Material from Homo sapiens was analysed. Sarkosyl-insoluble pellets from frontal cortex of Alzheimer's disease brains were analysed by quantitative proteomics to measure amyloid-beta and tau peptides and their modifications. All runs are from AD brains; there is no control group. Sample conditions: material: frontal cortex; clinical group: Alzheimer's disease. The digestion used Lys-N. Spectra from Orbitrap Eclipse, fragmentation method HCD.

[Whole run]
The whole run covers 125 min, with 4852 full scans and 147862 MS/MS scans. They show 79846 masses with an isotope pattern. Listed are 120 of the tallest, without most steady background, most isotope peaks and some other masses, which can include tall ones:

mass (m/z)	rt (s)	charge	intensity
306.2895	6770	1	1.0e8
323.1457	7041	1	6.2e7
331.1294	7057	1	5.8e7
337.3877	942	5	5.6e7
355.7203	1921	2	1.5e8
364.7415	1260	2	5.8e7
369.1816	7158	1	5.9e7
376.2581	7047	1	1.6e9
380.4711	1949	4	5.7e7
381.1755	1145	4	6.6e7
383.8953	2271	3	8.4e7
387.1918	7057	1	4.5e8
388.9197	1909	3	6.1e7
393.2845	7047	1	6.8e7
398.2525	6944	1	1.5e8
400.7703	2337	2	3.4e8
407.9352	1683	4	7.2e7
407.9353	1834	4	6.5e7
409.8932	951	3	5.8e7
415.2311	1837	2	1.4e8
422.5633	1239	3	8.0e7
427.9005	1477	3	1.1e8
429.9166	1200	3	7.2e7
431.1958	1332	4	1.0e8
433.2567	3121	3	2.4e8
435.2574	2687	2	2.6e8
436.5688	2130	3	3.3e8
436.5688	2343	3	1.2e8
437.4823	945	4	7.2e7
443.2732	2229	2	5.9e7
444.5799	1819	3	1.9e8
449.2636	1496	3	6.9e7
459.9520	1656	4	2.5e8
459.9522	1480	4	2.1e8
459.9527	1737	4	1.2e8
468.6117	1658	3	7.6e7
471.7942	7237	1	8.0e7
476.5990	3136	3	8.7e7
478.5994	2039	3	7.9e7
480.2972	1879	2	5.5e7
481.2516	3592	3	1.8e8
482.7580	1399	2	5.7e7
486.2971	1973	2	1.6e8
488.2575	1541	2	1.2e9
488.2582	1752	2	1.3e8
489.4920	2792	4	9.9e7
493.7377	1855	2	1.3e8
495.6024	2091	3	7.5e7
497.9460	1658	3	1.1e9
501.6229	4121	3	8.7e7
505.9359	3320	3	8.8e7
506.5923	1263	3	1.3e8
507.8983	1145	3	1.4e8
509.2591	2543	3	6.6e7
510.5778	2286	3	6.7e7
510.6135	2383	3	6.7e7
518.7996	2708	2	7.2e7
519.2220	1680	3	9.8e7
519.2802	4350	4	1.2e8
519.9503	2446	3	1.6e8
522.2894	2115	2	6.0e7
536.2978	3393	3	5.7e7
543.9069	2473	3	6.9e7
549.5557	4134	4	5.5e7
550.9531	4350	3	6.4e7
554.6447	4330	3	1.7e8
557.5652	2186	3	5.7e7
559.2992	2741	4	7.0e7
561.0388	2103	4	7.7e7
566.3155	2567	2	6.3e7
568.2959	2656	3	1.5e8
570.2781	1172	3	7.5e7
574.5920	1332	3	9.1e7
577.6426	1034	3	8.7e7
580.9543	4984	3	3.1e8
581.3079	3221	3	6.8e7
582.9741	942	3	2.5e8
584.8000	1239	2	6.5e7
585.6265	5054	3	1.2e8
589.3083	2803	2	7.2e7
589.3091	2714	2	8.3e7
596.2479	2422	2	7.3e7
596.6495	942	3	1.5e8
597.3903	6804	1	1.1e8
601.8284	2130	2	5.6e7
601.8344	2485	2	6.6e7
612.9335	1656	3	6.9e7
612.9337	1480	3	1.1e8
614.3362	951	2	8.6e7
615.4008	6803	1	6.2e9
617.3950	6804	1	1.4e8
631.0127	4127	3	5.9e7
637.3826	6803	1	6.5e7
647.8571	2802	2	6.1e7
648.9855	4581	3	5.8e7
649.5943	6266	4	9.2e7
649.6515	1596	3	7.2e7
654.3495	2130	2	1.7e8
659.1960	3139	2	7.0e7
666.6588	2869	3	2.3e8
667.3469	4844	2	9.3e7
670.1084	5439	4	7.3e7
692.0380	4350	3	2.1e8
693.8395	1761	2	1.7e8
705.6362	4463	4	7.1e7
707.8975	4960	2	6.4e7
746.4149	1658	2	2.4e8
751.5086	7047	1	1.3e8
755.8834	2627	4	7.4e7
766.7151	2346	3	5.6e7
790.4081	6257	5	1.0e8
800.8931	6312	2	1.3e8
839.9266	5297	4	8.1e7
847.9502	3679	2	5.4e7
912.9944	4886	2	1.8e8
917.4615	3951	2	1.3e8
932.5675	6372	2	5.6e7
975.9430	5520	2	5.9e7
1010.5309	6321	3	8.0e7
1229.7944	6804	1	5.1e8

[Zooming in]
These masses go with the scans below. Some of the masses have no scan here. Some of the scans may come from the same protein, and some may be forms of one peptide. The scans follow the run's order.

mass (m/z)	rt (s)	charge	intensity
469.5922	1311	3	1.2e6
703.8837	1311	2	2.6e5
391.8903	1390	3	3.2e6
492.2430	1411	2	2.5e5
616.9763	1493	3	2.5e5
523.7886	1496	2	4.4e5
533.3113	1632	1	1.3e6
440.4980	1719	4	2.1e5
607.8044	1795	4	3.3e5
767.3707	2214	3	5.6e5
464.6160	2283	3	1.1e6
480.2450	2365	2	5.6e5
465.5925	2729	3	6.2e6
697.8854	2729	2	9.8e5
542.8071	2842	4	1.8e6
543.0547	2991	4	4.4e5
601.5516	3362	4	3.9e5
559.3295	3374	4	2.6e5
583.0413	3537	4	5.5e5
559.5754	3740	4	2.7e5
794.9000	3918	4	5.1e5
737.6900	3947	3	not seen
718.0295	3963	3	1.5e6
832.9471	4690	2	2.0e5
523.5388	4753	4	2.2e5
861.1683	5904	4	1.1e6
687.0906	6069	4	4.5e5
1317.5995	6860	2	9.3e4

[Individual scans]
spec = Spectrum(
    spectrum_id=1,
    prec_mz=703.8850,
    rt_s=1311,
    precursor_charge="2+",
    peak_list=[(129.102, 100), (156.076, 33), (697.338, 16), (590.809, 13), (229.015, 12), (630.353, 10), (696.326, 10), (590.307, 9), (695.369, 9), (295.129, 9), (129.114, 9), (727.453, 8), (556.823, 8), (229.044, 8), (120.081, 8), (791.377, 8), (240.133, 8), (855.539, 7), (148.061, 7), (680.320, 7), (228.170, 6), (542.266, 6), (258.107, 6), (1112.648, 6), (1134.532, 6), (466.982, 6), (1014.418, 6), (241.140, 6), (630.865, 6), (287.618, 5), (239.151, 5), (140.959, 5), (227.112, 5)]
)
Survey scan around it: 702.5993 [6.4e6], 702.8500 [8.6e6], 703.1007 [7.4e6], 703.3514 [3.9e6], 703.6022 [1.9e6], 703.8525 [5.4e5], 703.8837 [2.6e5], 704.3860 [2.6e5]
Annotated peaks: imm F at 120.081; y1 at 148.061; b2 at 228.170; y2 at 295.129; b10^2+ at 556.823; y10^2+ at 590.307; y10^2+ M+1 at 590.809; b11^2+ at 630.353; y5 at 680.320; precursor-NH3^2+ at 695.369; b7 at 727.453; b8 at 855.539; b10 at 1112.648
Interpretation: KVKANSVKQEFE
Chance of being right: 0.90
Source protein: Cullin-associated NEDD8-dissociated protein 1 (CAND1, Q86VP6)

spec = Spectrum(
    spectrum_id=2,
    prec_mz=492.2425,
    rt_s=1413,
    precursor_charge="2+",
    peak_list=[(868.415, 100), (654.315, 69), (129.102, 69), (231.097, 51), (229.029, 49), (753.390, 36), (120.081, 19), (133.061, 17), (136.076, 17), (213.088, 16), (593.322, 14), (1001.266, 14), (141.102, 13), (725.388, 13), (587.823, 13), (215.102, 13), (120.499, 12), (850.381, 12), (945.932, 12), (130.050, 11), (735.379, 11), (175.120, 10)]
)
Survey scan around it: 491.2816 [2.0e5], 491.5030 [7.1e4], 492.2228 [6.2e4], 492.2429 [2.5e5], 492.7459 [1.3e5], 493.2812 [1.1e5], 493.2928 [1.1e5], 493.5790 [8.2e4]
Annotated peaks: y2-H2O at 213.088; int. VD at 215.102; y2 at 231.097; b7 at 654.315; b8-H2O at 735.379; b8 at 753.390; b9 at 868.415
Interpretation: KGQGPGEVDP
Chance of being right: 0.90
Source protein: NADH dehydrogenase [ubiquinone] 1 beta subcomplex subunit 7 (NDUFB7, P17568)

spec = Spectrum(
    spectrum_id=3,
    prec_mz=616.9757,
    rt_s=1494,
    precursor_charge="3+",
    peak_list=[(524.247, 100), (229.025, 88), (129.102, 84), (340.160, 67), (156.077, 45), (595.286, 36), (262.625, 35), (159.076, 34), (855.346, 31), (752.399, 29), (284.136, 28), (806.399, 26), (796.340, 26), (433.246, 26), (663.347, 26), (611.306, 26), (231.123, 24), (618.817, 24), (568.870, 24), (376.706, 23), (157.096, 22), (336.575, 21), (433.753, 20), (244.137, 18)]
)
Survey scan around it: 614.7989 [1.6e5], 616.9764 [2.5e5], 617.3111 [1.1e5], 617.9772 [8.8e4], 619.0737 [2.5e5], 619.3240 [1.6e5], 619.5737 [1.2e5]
Annotated peaks: y1 at 156.077; int. SA at 159.076; y5^2+ at 262.625; y3 at 340.160; b7^2+ at 376.706; b8^2+ at 433.246; y5 at 524.247; y6 at 595.286; precursor-NH3^3+ at 611.306; b12-H2O^2+ at 618.817; b13^2+ at 663.347; b7 at 752.399
Interpretation: KPRPSADLTNSSAPSPSH
Chance of being right: 0.90
Source protein: Serine/threonine-protein kinase MARK2 (MARK2, Q7KZI7)

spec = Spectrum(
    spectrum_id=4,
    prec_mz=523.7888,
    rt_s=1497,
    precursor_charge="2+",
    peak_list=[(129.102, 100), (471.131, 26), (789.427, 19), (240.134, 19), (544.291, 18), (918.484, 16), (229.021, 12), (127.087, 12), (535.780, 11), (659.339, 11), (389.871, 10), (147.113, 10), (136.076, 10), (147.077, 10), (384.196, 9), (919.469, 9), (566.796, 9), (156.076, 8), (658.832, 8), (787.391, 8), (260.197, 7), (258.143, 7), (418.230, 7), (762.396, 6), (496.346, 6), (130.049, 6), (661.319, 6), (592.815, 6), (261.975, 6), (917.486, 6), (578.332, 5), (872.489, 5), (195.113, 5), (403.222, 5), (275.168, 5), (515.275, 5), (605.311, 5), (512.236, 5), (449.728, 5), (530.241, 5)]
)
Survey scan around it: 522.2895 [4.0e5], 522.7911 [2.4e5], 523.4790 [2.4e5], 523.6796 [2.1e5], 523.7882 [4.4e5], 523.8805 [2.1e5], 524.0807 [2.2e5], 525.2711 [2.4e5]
Annotated peaks: y1-H2O at 129.102; y1 at 147.113; b2-H2O at 240.134; b2 at 258.143; y2 at 260.197; precursor-NH3^2+ at 515.275; y5 at 605.311; b7 at 787.391; y7 at 789.427; y8 at 918.484
Interpretation: KEALSEEIK
Chance of being right: 0.95
Source protein: Guanylate kinase (GUK1, Q16774)

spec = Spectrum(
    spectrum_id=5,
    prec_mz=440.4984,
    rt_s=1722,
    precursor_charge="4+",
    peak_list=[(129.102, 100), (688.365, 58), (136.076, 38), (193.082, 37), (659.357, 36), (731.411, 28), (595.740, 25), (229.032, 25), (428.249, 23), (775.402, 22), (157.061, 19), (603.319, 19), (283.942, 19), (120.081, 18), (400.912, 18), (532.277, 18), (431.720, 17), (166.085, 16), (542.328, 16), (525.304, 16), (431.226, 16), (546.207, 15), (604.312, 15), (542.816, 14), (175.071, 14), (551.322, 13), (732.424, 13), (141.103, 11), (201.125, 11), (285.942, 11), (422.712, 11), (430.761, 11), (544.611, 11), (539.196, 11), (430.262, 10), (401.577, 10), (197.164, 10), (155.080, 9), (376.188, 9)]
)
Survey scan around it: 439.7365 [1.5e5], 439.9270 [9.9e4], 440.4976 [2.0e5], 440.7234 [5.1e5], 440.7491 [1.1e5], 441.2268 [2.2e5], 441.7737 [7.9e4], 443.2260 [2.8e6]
Annotated peaks: y8^2+ at 430.262; y8^2+ M+1 at 430.761; y5 at 532.277; y10-NH3^2+ at 542.816; y10^2+ at 551.322; y6 at 603.319; y12^2+ at 659.357; y7 at 731.411
Interpretation: KEALSEEIKKAQRTGA
Chance of being right: 0.90
Source protein: Guanylate kinase (GUK1, Q16774)

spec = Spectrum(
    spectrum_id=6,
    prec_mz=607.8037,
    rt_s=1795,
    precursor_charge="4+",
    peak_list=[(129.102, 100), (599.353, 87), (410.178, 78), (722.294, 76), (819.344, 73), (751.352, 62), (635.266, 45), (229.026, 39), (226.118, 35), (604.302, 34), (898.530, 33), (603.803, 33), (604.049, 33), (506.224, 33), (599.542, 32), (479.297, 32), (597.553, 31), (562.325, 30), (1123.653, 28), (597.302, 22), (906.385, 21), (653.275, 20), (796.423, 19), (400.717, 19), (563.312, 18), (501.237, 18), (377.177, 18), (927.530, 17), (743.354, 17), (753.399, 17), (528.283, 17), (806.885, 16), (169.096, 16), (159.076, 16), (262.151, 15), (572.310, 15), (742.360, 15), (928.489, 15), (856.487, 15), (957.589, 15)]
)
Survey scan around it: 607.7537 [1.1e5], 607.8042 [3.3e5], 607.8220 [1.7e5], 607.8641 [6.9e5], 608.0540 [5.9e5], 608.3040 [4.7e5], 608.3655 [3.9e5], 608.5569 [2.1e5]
Annotated peaks: b2^2+ at 129.102; int. AS at 159.076; int. PA at 169.096; int. PQ at 226.118; y2 at 262.151; y3 at 377.177; y7^2+ at 410.178; y4 at 506.224; b11^2+ at 562.325; y5 at 635.266; y13^2+ at 653.275; y6 at 722.294; b16-NH3^2+ at 753.399; b17-H2O^2+ at 796.423; y7 at 819.344; b9 at 898.530; y8 at 906.385; b11 at 1123.653
Interpretation: KKLIAGAESPQPASGSSPSEEDRS
Chance of being right: 0.90
Source protein: Protein kinase C epsilon type (PRKCE, Q02156)

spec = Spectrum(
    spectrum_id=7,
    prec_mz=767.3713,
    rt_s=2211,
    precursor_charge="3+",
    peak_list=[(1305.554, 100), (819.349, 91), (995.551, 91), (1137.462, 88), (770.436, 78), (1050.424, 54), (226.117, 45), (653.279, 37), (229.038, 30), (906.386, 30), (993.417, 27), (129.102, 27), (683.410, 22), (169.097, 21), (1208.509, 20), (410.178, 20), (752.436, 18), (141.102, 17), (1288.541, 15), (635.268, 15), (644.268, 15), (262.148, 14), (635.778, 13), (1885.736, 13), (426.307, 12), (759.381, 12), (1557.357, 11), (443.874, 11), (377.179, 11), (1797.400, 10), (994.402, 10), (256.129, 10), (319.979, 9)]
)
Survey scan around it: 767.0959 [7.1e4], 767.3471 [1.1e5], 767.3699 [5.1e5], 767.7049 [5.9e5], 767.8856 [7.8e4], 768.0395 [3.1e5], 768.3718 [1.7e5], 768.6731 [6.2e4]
Against scan 6, the neutral mass is about 128.09 Da lighter. Recurring here: scan 6's y2, y3, y5, y7, y7^2+, y8 and y13^2+. Shifted by that mass: scan 6's b9 to 770.436 (b8 here), b11 to 995.551 (b10 here).
Annotated peaks: int. PA-CO at 141.102; int. PA at 169.097; int. PQ at 226.117; int. PAS at 256.129; y2 at 262.148; y3 at 377.179; y7^2+ at 410.178; b4 at 426.307; y5 at 635.268; y13-H2O^2+ at 644.268; y13^2+ at 653.279; b7 at 683.410; b8-H2O at 752.436; b8 at 770.436; y7 at 819.349; y8 at 906.386; y9 at 993.417; b10 at 995.551; y10 at 1050.424; y11 at 1137.462; y12 at 1208.509; y13-NH3 at 1288.541; y13 at 1305.554
Interpretation: KLIAGAESPQPASGSSPSEEDRS
Chance of being right: 0.99
Source protein: Protein kinase C epsilon type (PRKCE, Q02156)

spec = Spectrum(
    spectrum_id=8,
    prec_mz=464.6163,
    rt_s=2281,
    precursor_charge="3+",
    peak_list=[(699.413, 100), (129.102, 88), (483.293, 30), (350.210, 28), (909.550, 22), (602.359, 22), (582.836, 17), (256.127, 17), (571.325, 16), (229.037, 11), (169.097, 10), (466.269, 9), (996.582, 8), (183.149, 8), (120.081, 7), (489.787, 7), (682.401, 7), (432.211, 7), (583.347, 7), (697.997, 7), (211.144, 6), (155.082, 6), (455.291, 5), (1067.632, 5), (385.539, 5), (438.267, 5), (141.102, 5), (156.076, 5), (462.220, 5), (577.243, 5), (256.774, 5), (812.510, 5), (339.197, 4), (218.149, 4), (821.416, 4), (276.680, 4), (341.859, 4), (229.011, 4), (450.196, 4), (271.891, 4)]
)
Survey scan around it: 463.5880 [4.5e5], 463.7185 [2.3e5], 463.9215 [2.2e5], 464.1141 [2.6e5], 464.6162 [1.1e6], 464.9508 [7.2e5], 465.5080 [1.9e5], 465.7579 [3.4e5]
Annotated peaks: y1-H2O at 129.102; int. PA-CO at 141.102; int. PG at 155.082; int. PA at 169.097; b2-NH3 at 211.144; int. PAS at 256.127; y6^2+ at 350.210; b5-NH3 at 466.269; b5 at 483.293; y9-H2O^2+ at 489.787; y11^2+ at 582.836; y5 at 602.359; y6 at 699.413; y7 at 812.510; y8 at 909.550; y9 at 996.582; y10 at 1067.632
Interpretation: KVPASPLPGLERK
Chance of being right: 0.99
Source protein: Serine/threonine-protein kinase MARK2 (MARK2, Q7KZI7)

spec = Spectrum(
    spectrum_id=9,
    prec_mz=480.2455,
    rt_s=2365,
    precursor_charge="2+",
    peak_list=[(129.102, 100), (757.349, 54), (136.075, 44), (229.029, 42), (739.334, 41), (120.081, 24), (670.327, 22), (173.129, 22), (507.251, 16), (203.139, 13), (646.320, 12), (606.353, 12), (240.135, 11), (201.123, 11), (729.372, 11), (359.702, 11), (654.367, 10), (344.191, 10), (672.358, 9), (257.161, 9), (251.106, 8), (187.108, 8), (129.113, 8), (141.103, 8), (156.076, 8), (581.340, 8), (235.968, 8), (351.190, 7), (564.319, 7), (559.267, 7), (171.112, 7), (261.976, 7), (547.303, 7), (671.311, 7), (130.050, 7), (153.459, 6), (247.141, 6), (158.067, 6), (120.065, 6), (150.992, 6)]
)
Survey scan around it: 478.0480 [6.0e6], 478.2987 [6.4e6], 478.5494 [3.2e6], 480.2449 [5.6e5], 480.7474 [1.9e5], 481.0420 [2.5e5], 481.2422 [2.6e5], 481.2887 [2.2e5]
Annotated peaks: imm Y at 136.075; y2 at 203.139; b2-NH3 at 240.135; b2 at 257.161; b3 at 344.191; b4 at 507.251; b5 at 670.327; b6-H2O at 739.334; b6 at 757.349
Interpretation: KQSYYSIA
Chance of being right: 0.99
Source protein: Cullin-associated NEDD8-dissociated protein 1 (CAND1, Q86VP6)

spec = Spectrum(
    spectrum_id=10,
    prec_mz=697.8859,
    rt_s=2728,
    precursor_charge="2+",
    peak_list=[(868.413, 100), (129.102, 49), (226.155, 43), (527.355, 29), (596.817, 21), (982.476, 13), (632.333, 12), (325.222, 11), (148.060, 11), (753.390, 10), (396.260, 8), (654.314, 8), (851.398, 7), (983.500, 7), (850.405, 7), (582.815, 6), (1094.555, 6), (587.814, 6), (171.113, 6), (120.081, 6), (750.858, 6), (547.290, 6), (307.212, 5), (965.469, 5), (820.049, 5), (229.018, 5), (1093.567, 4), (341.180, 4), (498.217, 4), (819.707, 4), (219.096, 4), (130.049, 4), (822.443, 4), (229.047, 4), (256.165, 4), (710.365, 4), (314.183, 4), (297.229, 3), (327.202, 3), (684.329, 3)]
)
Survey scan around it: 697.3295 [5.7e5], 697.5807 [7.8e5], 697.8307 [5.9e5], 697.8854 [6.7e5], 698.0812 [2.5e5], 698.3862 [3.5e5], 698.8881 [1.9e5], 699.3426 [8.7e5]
Relative to scan 2, this peptide measures about 411.29 Da heavier. Recurring here: that scan's b7, b8 and b9.
Annotated peaks: int. VA at 171.113; int. PK at 226.155; b3 at 314.183; int. PKV at 325.222; int. DPK at 341.180; int. PKVA at 396.260; int. PGEVD at 498.217; y5 at 527.355; b11^2+ at 547.290; b12-H2O^2+ at 587.814; b12^2+ at 596.817; b13^2+ at 632.333; b7 at 654.314; b8 at 753.390; b9-H2O at 850.405; b9-NH3 at 851.398; b9 at 868.413; b10 at 965.469; b11 at 1093.567
Interpretation: KGQGPGEVDPKVAL
Chance of being right: 0.99
Source protein: NADH dehydrogenase [ubiquinone] 1 beta subcomplex subunit 7 (NDUFB7, P17568)

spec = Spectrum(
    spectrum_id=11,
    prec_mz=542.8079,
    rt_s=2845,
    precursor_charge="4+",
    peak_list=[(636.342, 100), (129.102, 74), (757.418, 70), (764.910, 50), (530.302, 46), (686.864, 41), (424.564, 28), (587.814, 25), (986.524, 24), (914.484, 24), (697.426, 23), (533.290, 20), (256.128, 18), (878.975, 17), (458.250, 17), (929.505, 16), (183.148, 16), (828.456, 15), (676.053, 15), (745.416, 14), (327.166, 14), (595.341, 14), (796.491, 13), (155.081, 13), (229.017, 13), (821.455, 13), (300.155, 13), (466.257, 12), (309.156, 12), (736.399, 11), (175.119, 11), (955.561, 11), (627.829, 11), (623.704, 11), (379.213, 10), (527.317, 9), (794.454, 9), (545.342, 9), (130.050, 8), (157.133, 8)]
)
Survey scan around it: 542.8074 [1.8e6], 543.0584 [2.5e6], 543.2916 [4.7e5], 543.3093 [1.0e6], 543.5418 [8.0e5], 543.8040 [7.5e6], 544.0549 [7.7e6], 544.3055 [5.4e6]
Annotated peaks: y1 at 175.119; int. LAD at 300.155; y11^3+ at 424.564; y12^3+ at 458.250; y8^2+ at 466.257; b5 at 527.317; y9^2+ at 530.302; y10^2+ at 587.814; y11-NH3^2+ at 627.829; y11^2+ at 636.342; y12^2+ at 686.864; b7 at 697.426; y13^2+ at 736.399; y14^2+ at 764.910; b8 at 796.491; y15^2+ at 821.455; y16^2+ at 878.975; y17^2+ at 914.484
Interpretation: KVLADLGVTPDKITNSGQRR
Chance of being right: 0.99
Source protein: Protein kinase C epsilon type (PRKCE, Q02156)

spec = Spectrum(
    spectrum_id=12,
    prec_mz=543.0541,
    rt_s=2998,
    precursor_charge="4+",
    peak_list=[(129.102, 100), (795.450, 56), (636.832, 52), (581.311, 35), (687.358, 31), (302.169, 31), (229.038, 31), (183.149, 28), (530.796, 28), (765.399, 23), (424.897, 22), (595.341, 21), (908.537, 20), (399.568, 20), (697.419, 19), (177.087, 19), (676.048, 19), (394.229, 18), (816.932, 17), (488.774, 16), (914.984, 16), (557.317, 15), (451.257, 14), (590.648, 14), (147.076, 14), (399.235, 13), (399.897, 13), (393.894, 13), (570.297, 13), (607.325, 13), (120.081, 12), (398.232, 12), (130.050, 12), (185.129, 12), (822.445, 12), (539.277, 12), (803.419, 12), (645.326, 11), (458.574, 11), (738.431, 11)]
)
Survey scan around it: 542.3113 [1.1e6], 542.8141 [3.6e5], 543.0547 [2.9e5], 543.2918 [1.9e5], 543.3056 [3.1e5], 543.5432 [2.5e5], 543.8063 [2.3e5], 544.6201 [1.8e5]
Against scan 11, this peptide measures about 0.98 Da heavier. Recurring here: that scan's b7. Shifted by that mass, divided by the ion's charge: scan 11's y9^2+ to 530.796, y11^2+ to 636.832, y11^3+ to 424.897, y12^2+ to 687.358, y12^3+ to 458.574.
Annotated peaks: y5^2+ at 302.169; y11^3+ at 424.897; y12^3+ at 458.574; y9^2+ at 530.796; y11^2+ at 636.832; y12^2+ at 687.358; b7 at 697.419; y14^2+ at 765.399; y17^2+ at 914.984
Interpretation: KVLADLGVTPDKITN(deam)SGQRR
Chance of being right: 0.85
Could also be: something unlisted - 0.15
Source protein: Protein kinase C epsilon type (PRKCE, Q02156)

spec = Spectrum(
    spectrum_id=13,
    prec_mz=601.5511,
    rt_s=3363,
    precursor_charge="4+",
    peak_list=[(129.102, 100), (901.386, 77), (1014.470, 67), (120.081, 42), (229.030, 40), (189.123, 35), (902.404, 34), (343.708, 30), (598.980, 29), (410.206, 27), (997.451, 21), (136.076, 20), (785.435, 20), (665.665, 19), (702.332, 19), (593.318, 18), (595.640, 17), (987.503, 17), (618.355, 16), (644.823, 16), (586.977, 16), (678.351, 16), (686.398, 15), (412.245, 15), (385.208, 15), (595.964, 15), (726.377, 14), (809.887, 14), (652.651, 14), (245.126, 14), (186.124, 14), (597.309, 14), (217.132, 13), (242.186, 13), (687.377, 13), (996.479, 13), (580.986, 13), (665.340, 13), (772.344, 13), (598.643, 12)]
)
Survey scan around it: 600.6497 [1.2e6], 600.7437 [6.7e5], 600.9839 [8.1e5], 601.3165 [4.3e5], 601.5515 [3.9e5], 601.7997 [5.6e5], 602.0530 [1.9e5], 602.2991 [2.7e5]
Annotated peaks: imm F at 120.081; y3 at 410.206; y11^2+ at 644.823; b18^3+ at 665.340; y12^2+ at 702.332; b7 at 785.435; y14^2+ at 809.887
Interpretation: KRLGC(cam)VASQN(deam)GEDAIKQHPFF
Chance of being right: 0.55
Could also be: something unlisted - 0.45
Source protein: Protein kinase C epsilon type (PRKCE, Q02156), if the peptide is right

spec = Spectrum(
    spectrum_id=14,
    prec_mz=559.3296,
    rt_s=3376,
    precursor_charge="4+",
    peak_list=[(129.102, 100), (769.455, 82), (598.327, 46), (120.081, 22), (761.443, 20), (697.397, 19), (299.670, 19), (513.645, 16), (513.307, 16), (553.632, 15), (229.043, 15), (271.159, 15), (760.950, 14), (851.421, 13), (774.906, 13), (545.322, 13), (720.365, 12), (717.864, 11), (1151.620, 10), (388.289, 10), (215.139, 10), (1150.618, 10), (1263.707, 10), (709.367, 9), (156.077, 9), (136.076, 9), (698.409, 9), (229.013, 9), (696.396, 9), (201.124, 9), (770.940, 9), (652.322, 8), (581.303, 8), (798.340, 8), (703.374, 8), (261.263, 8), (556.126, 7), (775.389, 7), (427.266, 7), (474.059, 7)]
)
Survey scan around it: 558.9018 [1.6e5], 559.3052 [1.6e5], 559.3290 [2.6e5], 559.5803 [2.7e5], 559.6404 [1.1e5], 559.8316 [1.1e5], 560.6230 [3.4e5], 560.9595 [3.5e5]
Annotated peaks: y1-H2O at 129.102; b5^2+ at 271.159; b6^2+ at 299.670; y3 at 388.289; b4 at 427.266; y13^3+ at 513.307; y13^3+ M+1 at 513.645; b6-NH3 at 581.303; b6 at 598.327; b7 at 697.397; y13-NH3^2+ at 760.950; y13^2+ at 769.455
Interpretation: KGLQNGVPGLRLIQQEDIKK
Chance of being right: 0.90
Source protein: L-2-hydroxyglutarate dehydrogenase, mitochondrial (L2HGDH, Q9H9P8)

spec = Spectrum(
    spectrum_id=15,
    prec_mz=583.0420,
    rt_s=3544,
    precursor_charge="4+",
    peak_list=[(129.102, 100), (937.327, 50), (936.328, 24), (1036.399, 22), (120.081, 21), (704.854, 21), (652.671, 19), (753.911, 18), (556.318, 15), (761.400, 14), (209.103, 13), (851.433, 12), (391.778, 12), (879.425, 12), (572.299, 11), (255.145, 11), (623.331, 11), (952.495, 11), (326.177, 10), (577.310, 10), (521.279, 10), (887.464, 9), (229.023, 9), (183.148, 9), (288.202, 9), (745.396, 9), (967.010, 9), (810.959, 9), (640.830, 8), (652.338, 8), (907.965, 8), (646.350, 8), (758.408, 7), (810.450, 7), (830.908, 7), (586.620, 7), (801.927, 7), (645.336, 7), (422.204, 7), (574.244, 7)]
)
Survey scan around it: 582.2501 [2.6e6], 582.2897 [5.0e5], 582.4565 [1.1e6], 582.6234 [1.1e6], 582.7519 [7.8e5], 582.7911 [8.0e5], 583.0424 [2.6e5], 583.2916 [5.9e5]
Annotated peaks: y2 at 288.202; b7-H2O^2+ at 326.177; y9-NH3^2+ at 556.318; b6 at 572.299; y14^3+ at 586.620; y5 at 645.336; b7-NH3 at 652.338; y6 at 758.408; y13^2+ at 830.908; y14^2+ at 879.425; y7 at 887.464
Interpretation: KSAPTSPC(cam)DQEIKELENNIR
Chance of being right: 0.90
Source protein: Protein kinase C epsilon type (PRKCE, Q02156)

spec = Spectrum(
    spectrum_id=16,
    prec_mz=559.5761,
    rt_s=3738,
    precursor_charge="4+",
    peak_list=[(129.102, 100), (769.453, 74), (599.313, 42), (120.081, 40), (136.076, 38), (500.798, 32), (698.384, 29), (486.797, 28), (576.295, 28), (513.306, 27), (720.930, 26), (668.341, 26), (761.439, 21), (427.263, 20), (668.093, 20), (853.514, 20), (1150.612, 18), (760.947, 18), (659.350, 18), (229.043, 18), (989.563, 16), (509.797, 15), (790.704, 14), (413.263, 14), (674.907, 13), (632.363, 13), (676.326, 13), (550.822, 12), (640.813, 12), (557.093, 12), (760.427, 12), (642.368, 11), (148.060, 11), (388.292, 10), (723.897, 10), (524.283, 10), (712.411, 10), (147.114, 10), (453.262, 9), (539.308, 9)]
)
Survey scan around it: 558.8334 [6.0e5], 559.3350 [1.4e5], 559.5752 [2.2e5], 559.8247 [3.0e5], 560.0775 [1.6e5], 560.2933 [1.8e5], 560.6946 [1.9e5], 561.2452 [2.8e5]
Compared with scan 14, the neutral mass is about 0.99 Da heavier. Recurring here: scan 14's b4, y3, y13^2+ and y13^3+. Shifted by that mass: that scan's b6 to 599.313, b7 to 698.384.
Annotated peaks: y1-H2O at 129.102; y1 at 147.114; y3 at 388.292; b4 at 427.263; y13^3+ at 513.306; b5-H2O at 524.283; b6 at 599.313; y5 at 632.363; b7 at 698.384; y12-NH3^2+ at 712.411; y12^2+ at 720.930; y6 at 760.427; y13-NH3^2+ at 760.947; y13^2+ at 769.453
Interpretation: KGLQN(deam)GVPGLRLIQQEDIKK
Chance of being right: 0.80
Could also be: something unlisted - 0.20
Source protein: L-2-hydroxyglutarate dehydrogenase, mitochondrial (L2HGDH, Q9H9P8), if the peptide is right

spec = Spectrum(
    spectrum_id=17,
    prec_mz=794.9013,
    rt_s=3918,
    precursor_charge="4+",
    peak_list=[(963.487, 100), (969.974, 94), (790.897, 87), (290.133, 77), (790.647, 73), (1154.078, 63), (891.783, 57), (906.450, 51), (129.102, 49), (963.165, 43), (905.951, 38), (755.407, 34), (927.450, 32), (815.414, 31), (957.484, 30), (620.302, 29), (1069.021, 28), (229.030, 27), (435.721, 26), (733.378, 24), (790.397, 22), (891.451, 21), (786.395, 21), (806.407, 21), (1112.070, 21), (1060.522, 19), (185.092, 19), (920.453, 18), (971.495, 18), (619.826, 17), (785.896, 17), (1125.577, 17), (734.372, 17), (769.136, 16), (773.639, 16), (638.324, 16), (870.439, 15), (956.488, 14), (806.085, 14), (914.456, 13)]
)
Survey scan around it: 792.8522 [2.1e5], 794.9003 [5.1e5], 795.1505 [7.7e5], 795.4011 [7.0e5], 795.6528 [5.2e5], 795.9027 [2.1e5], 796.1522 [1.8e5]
Annotated peaks: int. PS at 185.092; y3 at 290.133; y8^2+ at 435.721; y12^2+ at 619.826; y7 at 733.378; b7 at 755.407; precursor-H2O^4+ at 790.397; precursor-NH3^4+ at 790.647; b14^2+ at 790.897; b22^3+ at 815.414; y8 at 870.439; b24^3+ at 891.451; b24^3+ M+1 at 891.783; b16^2+ at 905.951; b16^2+ M+1 at 906.450; b25^3+ at 920.453; y9 at 927.450; b26^3+ at 963.165; b17^2+ at 969.974; b19-NH3^2+ at 1060.522; b19^2+ at 1069.021; b20^2+ at 1125.577; b21^2+ at 1154.078
Interpretation: (ac)-SSARTPLPTLNERDTEQPTLGHLDSKPSS
Chance of being right: 0.90
Source protein: Serine/threonine-protein kinase MARK2 (MARK2, Q7KZI7)

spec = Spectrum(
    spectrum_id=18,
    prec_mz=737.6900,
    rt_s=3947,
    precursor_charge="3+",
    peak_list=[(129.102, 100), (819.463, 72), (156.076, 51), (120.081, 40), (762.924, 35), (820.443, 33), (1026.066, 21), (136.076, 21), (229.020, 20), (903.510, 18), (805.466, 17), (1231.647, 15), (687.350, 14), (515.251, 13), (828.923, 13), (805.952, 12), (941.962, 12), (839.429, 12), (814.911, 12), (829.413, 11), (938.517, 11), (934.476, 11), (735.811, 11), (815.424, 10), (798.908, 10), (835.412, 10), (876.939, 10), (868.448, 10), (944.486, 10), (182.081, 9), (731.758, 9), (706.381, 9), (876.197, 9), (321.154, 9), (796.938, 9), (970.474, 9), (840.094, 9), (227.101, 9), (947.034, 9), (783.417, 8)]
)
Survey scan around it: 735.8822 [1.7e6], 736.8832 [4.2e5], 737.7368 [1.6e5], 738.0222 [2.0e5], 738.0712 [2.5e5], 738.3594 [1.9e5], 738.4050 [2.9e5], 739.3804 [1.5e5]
Annotated peaks: imm F at 120.081; imm Y at 136.076; y1 at 182.081; b6 at 687.350; b14^2+ at 828.923; b15-H2O^2+ at 868.448; b16^2+ at 941.962
Interpretation: KC(cam)LDAVVSTRHEM(ox)LPEFY
Chance of being right: 0.60
Could also be: something unlisted - 0.40
Source protein: Cullin-associated NEDD8-dissociated protein 1 (CAND1, Q86VP6), if the peptide is right

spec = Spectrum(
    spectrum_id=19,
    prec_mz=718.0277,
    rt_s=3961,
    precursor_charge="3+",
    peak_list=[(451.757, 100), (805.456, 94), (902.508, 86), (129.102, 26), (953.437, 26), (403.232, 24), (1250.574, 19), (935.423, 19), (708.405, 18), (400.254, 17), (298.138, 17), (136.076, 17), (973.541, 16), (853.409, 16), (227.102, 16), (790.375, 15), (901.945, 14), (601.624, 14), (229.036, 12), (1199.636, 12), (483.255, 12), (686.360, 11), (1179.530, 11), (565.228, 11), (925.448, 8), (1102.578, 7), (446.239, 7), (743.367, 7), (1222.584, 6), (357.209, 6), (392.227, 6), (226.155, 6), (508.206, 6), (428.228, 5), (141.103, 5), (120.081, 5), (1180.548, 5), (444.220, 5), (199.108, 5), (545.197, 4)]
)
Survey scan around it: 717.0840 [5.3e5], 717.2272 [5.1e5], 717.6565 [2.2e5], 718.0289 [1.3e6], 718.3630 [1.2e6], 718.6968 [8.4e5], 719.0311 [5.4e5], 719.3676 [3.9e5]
Annotated peaks: imm F at 120.081; imm Y at 136.076; int. PE-CO at 199.108; int. PK at 226.155; int. PE at 227.102; int. PEA at 298.138; b3 at 357.209; y7^2+ at 403.232; int. GPKY at 446.239; y8^2+ at 451.757; b4 at 508.206; b5 at 565.228; y6 at 708.405; b7 at 790.375; y7 at 805.456; y8 at 902.508; a8 at 925.448; b8-H2O at 935.423; b8 at 953.437; y9 at 973.541; y10 at 1102.578; b10 at 1179.530; y11 at 1199.636; b11 at 1250.574
Interpretation: KVEC(triox)GPKYPEAPPSVRFVT
Chance of being right: 0.90
Source protein: Ubiquitin-conjugating enzyme E2 variant 2 (UBE2V2, Q15819)

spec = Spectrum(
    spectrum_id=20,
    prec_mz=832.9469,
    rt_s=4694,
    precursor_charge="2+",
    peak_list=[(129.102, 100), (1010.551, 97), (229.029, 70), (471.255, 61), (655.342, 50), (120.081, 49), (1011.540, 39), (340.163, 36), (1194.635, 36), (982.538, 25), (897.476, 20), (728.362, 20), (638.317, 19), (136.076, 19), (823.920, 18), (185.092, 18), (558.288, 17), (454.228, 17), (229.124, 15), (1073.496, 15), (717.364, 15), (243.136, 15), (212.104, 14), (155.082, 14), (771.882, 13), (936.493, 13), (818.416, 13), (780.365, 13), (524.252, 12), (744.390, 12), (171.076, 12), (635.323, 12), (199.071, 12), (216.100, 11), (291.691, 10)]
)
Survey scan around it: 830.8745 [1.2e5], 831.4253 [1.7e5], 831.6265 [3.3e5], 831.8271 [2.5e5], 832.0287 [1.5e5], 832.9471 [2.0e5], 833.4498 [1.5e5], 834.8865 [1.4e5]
Annotated peaks: y2-NH3 at 243.136; int. PNQ at 340.163; y4-NH3 at 454.228; y4 at 471.255; y5 at 558.288; y6-NH3 at 638.317; y6 at 655.342; b10 at 1010.551; b12 at 1194.635
Interpretation: KPVEISADGLPSPNQL
Chance of being right: 0.90
Source protein: 1-phosphatidylinositol 4,5-bisphosphate phosphodiesterase gamma-1 (PLCG1, P19174)

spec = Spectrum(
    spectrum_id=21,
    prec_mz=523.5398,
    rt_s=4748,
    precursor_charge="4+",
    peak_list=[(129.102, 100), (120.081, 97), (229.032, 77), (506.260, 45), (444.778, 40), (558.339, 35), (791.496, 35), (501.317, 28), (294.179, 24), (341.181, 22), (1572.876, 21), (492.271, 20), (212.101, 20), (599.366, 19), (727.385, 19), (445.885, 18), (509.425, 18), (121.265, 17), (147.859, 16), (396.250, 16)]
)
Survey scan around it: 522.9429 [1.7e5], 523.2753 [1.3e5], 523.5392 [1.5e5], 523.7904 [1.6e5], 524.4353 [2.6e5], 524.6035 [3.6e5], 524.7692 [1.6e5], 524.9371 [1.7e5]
Annotated peaks: imm F at 120.081; y2 at 294.179; int. PDK at 341.181; b6^2+ at 396.250; b7^2+ at 444.778; b8^2+ at 501.317; y4 at 506.260; b9^2+ at 558.339; b6 at 791.496
Interpretation: KFVRLFPLNQQDVPDKF
Chance of being right: 0.90
Source protein: Translation initiation factor eIF2B subunit alpha (EIF2B1, Q14232)

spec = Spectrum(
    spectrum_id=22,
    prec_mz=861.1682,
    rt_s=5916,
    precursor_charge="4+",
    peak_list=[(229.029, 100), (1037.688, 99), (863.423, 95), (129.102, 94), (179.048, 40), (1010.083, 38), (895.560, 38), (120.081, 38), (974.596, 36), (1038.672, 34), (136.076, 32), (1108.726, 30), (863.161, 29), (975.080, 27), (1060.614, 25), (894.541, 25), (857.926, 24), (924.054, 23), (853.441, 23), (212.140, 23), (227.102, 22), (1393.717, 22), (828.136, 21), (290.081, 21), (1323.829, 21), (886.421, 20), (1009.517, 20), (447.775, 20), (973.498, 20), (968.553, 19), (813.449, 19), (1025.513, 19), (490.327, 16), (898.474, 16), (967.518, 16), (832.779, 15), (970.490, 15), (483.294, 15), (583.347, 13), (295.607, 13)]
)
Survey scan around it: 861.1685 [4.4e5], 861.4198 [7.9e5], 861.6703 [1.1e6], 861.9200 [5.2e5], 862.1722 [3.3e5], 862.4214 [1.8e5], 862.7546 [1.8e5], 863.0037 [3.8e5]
Annotated peaks: none
Interpretation: none found

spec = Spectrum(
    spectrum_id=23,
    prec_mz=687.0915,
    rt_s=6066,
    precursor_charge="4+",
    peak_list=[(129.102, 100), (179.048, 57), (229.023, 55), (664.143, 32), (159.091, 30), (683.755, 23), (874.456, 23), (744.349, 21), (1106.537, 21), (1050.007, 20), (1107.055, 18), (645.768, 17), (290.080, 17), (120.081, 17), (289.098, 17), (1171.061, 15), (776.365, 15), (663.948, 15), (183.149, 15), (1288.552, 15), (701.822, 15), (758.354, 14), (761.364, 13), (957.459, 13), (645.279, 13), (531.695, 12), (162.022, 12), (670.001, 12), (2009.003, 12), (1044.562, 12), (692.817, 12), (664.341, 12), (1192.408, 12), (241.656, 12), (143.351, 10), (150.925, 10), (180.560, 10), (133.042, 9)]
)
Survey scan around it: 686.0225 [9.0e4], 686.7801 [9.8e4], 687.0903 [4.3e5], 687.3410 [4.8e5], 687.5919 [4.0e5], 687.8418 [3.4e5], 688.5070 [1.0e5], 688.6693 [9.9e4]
Annotated peaks: imm F at 120.081; imm C(cam) at 133.042; imm W at 159.091; y1 at 179.048; y2-H2O at 289.098; y2-NH3 at 290.080; b11^2+ at 645.279; b12-H2O^2+ at 692.817; b12^2+ at 701.822; y6-NH3 at 744.349; b13^2+ at 758.354; y6 at 761.364; y7 at 874.456; y9 at 1044.562
Interpretation: KVPTFC(cam)DHC(cam)GSLLWGLLRQGLQC(cam)
Chance of being right: 0.90
Source protein: Protein kinase C epsilon type (PRKCE, Q02156)

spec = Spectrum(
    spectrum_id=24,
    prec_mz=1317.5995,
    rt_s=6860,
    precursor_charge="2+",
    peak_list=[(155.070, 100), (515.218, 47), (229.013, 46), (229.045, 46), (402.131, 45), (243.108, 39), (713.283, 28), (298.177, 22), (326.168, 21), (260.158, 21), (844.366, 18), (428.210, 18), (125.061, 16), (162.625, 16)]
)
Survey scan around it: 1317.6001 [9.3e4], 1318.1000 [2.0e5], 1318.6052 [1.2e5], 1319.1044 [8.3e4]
Annotated peaks: y2 at 260.158; int. PLS at 298.177; b3 at 402.131; b4 at 515.218; b6-H2O at 713.283; b7 at 844.366
Interpretation: (ac)-M(ox)DPLSELQDDLTLDDTSEALNQL
Chance of being right: 0.60
Could also be: something unlisted - 0.40
Source protein: Rho GTPase-activating protein 1 (ARHGAP1, Q07960), if the peptide is right

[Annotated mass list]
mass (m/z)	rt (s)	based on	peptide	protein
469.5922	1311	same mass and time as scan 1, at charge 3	KVKANSVKQEFE	CAND1
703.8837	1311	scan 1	KVKANSVKQEFE	CAND1
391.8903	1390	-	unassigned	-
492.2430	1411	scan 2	KGQGPGEVDP	NDUFB7
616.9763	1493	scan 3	KPRPSADLTNSSAPSPSH	MARK2
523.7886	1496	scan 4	KEALSEEIK	GUK1
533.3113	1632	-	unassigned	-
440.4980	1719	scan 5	KEALSEEIKKAQRTGA	GUK1
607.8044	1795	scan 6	KKLIAGAESPQPASGSSPSEEDRS	PRKCE
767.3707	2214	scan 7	KLIAGAESPQPASGSSPSEEDRS	PRKCE
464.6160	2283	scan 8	KVPASPLPGLERK	MARK2
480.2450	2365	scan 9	KQSYYSIA	CAND1
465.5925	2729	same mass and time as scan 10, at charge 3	KGQGPGEVDPKVAL	NDUFB7
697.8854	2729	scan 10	KGQGPGEVDPKVAL	NDUFB7
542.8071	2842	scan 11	KVLADLGVTPDKITNSGQRR	PRKCE
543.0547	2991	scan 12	KVLADLGVTPDKITN(deam)SGQRR	PRKCE
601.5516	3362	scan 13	KRLGC(cam)VASQN(deam)GEDAIKQHPFF (uncertain)	PRKCE, if the peptide is right
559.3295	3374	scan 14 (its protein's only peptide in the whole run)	KGLQNGVPGLRLIQQEDIKK	L2HGDH (rests on one peptide)
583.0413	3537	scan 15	KSAPTSPC(cam)DQEIKELENNIR	PRKCE
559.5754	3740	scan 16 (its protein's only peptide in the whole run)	KGLQN(deam)GVPGLRLIQQEDIKK (uncertain)	L2HGDH, if the peptide is right (rests on one peptide)
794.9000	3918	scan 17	(ac)-SSARTPLPTLNERDTEQPTLGHLDSKPSS	MARK2
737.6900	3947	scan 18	KC(cam)LDAVVSTRHEM(ox)LPEFY (uncertain)	CAND1, if the peptide is right
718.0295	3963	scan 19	KVEC(triox)GPKYPEAPPSVRFVT	UBE2V2
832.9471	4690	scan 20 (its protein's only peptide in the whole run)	KPVEISADGLPSPNQL	PLCG1 (rests on one peptide)
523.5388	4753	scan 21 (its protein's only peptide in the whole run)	KFVRLFPLNQQDVPDKF	EIF2B1 (rests on one peptide)
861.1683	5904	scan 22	unassigned	-
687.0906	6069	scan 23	KVPTFC(cam)DHC(cam)GSLLWGLLRQGLQC(cam)	PRKCE
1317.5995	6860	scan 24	(ac)-M(ox)DPLSELQDDLTLDDTSEALNQL (uncertain)	ARHGAP1, if the peptide is right

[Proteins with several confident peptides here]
- Scans 1 and 9: 2 peptides of Cullin-associated NEDD8-dissociated protein 1 (CAND1, Q86VP6). These scans cover residues 793-800 and 1156-1167 of its 1230 residues. Scan 18 may belong here too.
- Scans 2 and 10: 2 peptides of NADH dehydrogenase [ubiquinone] 1 beta subcomplex subunit 7 (NDUFB7, P17568). These scans cover residues 124-137 of its 137 residues.
- Scans 3, 8 and 17: 3 peptides of Serine/threonine-protein kinase MARK2 (MARK2, Q7KZI7). These scans cover residues 2-30, 376-393 and 452-464 of its 788 residues.
- Scans 4 and 5: 2 peptides of Guanylate kinase (GUK1, Q16774). These scans cover residues 182-197 of its 197 residues.
- Scans 6, 7, 11, 12, 15 and 23: 5 peptides of Protein kinase C epsilon type (PRKCE, Q02156). These scans cover residues 251-273 and 301-364 of its 737 residues. Scan 13 may belong here too.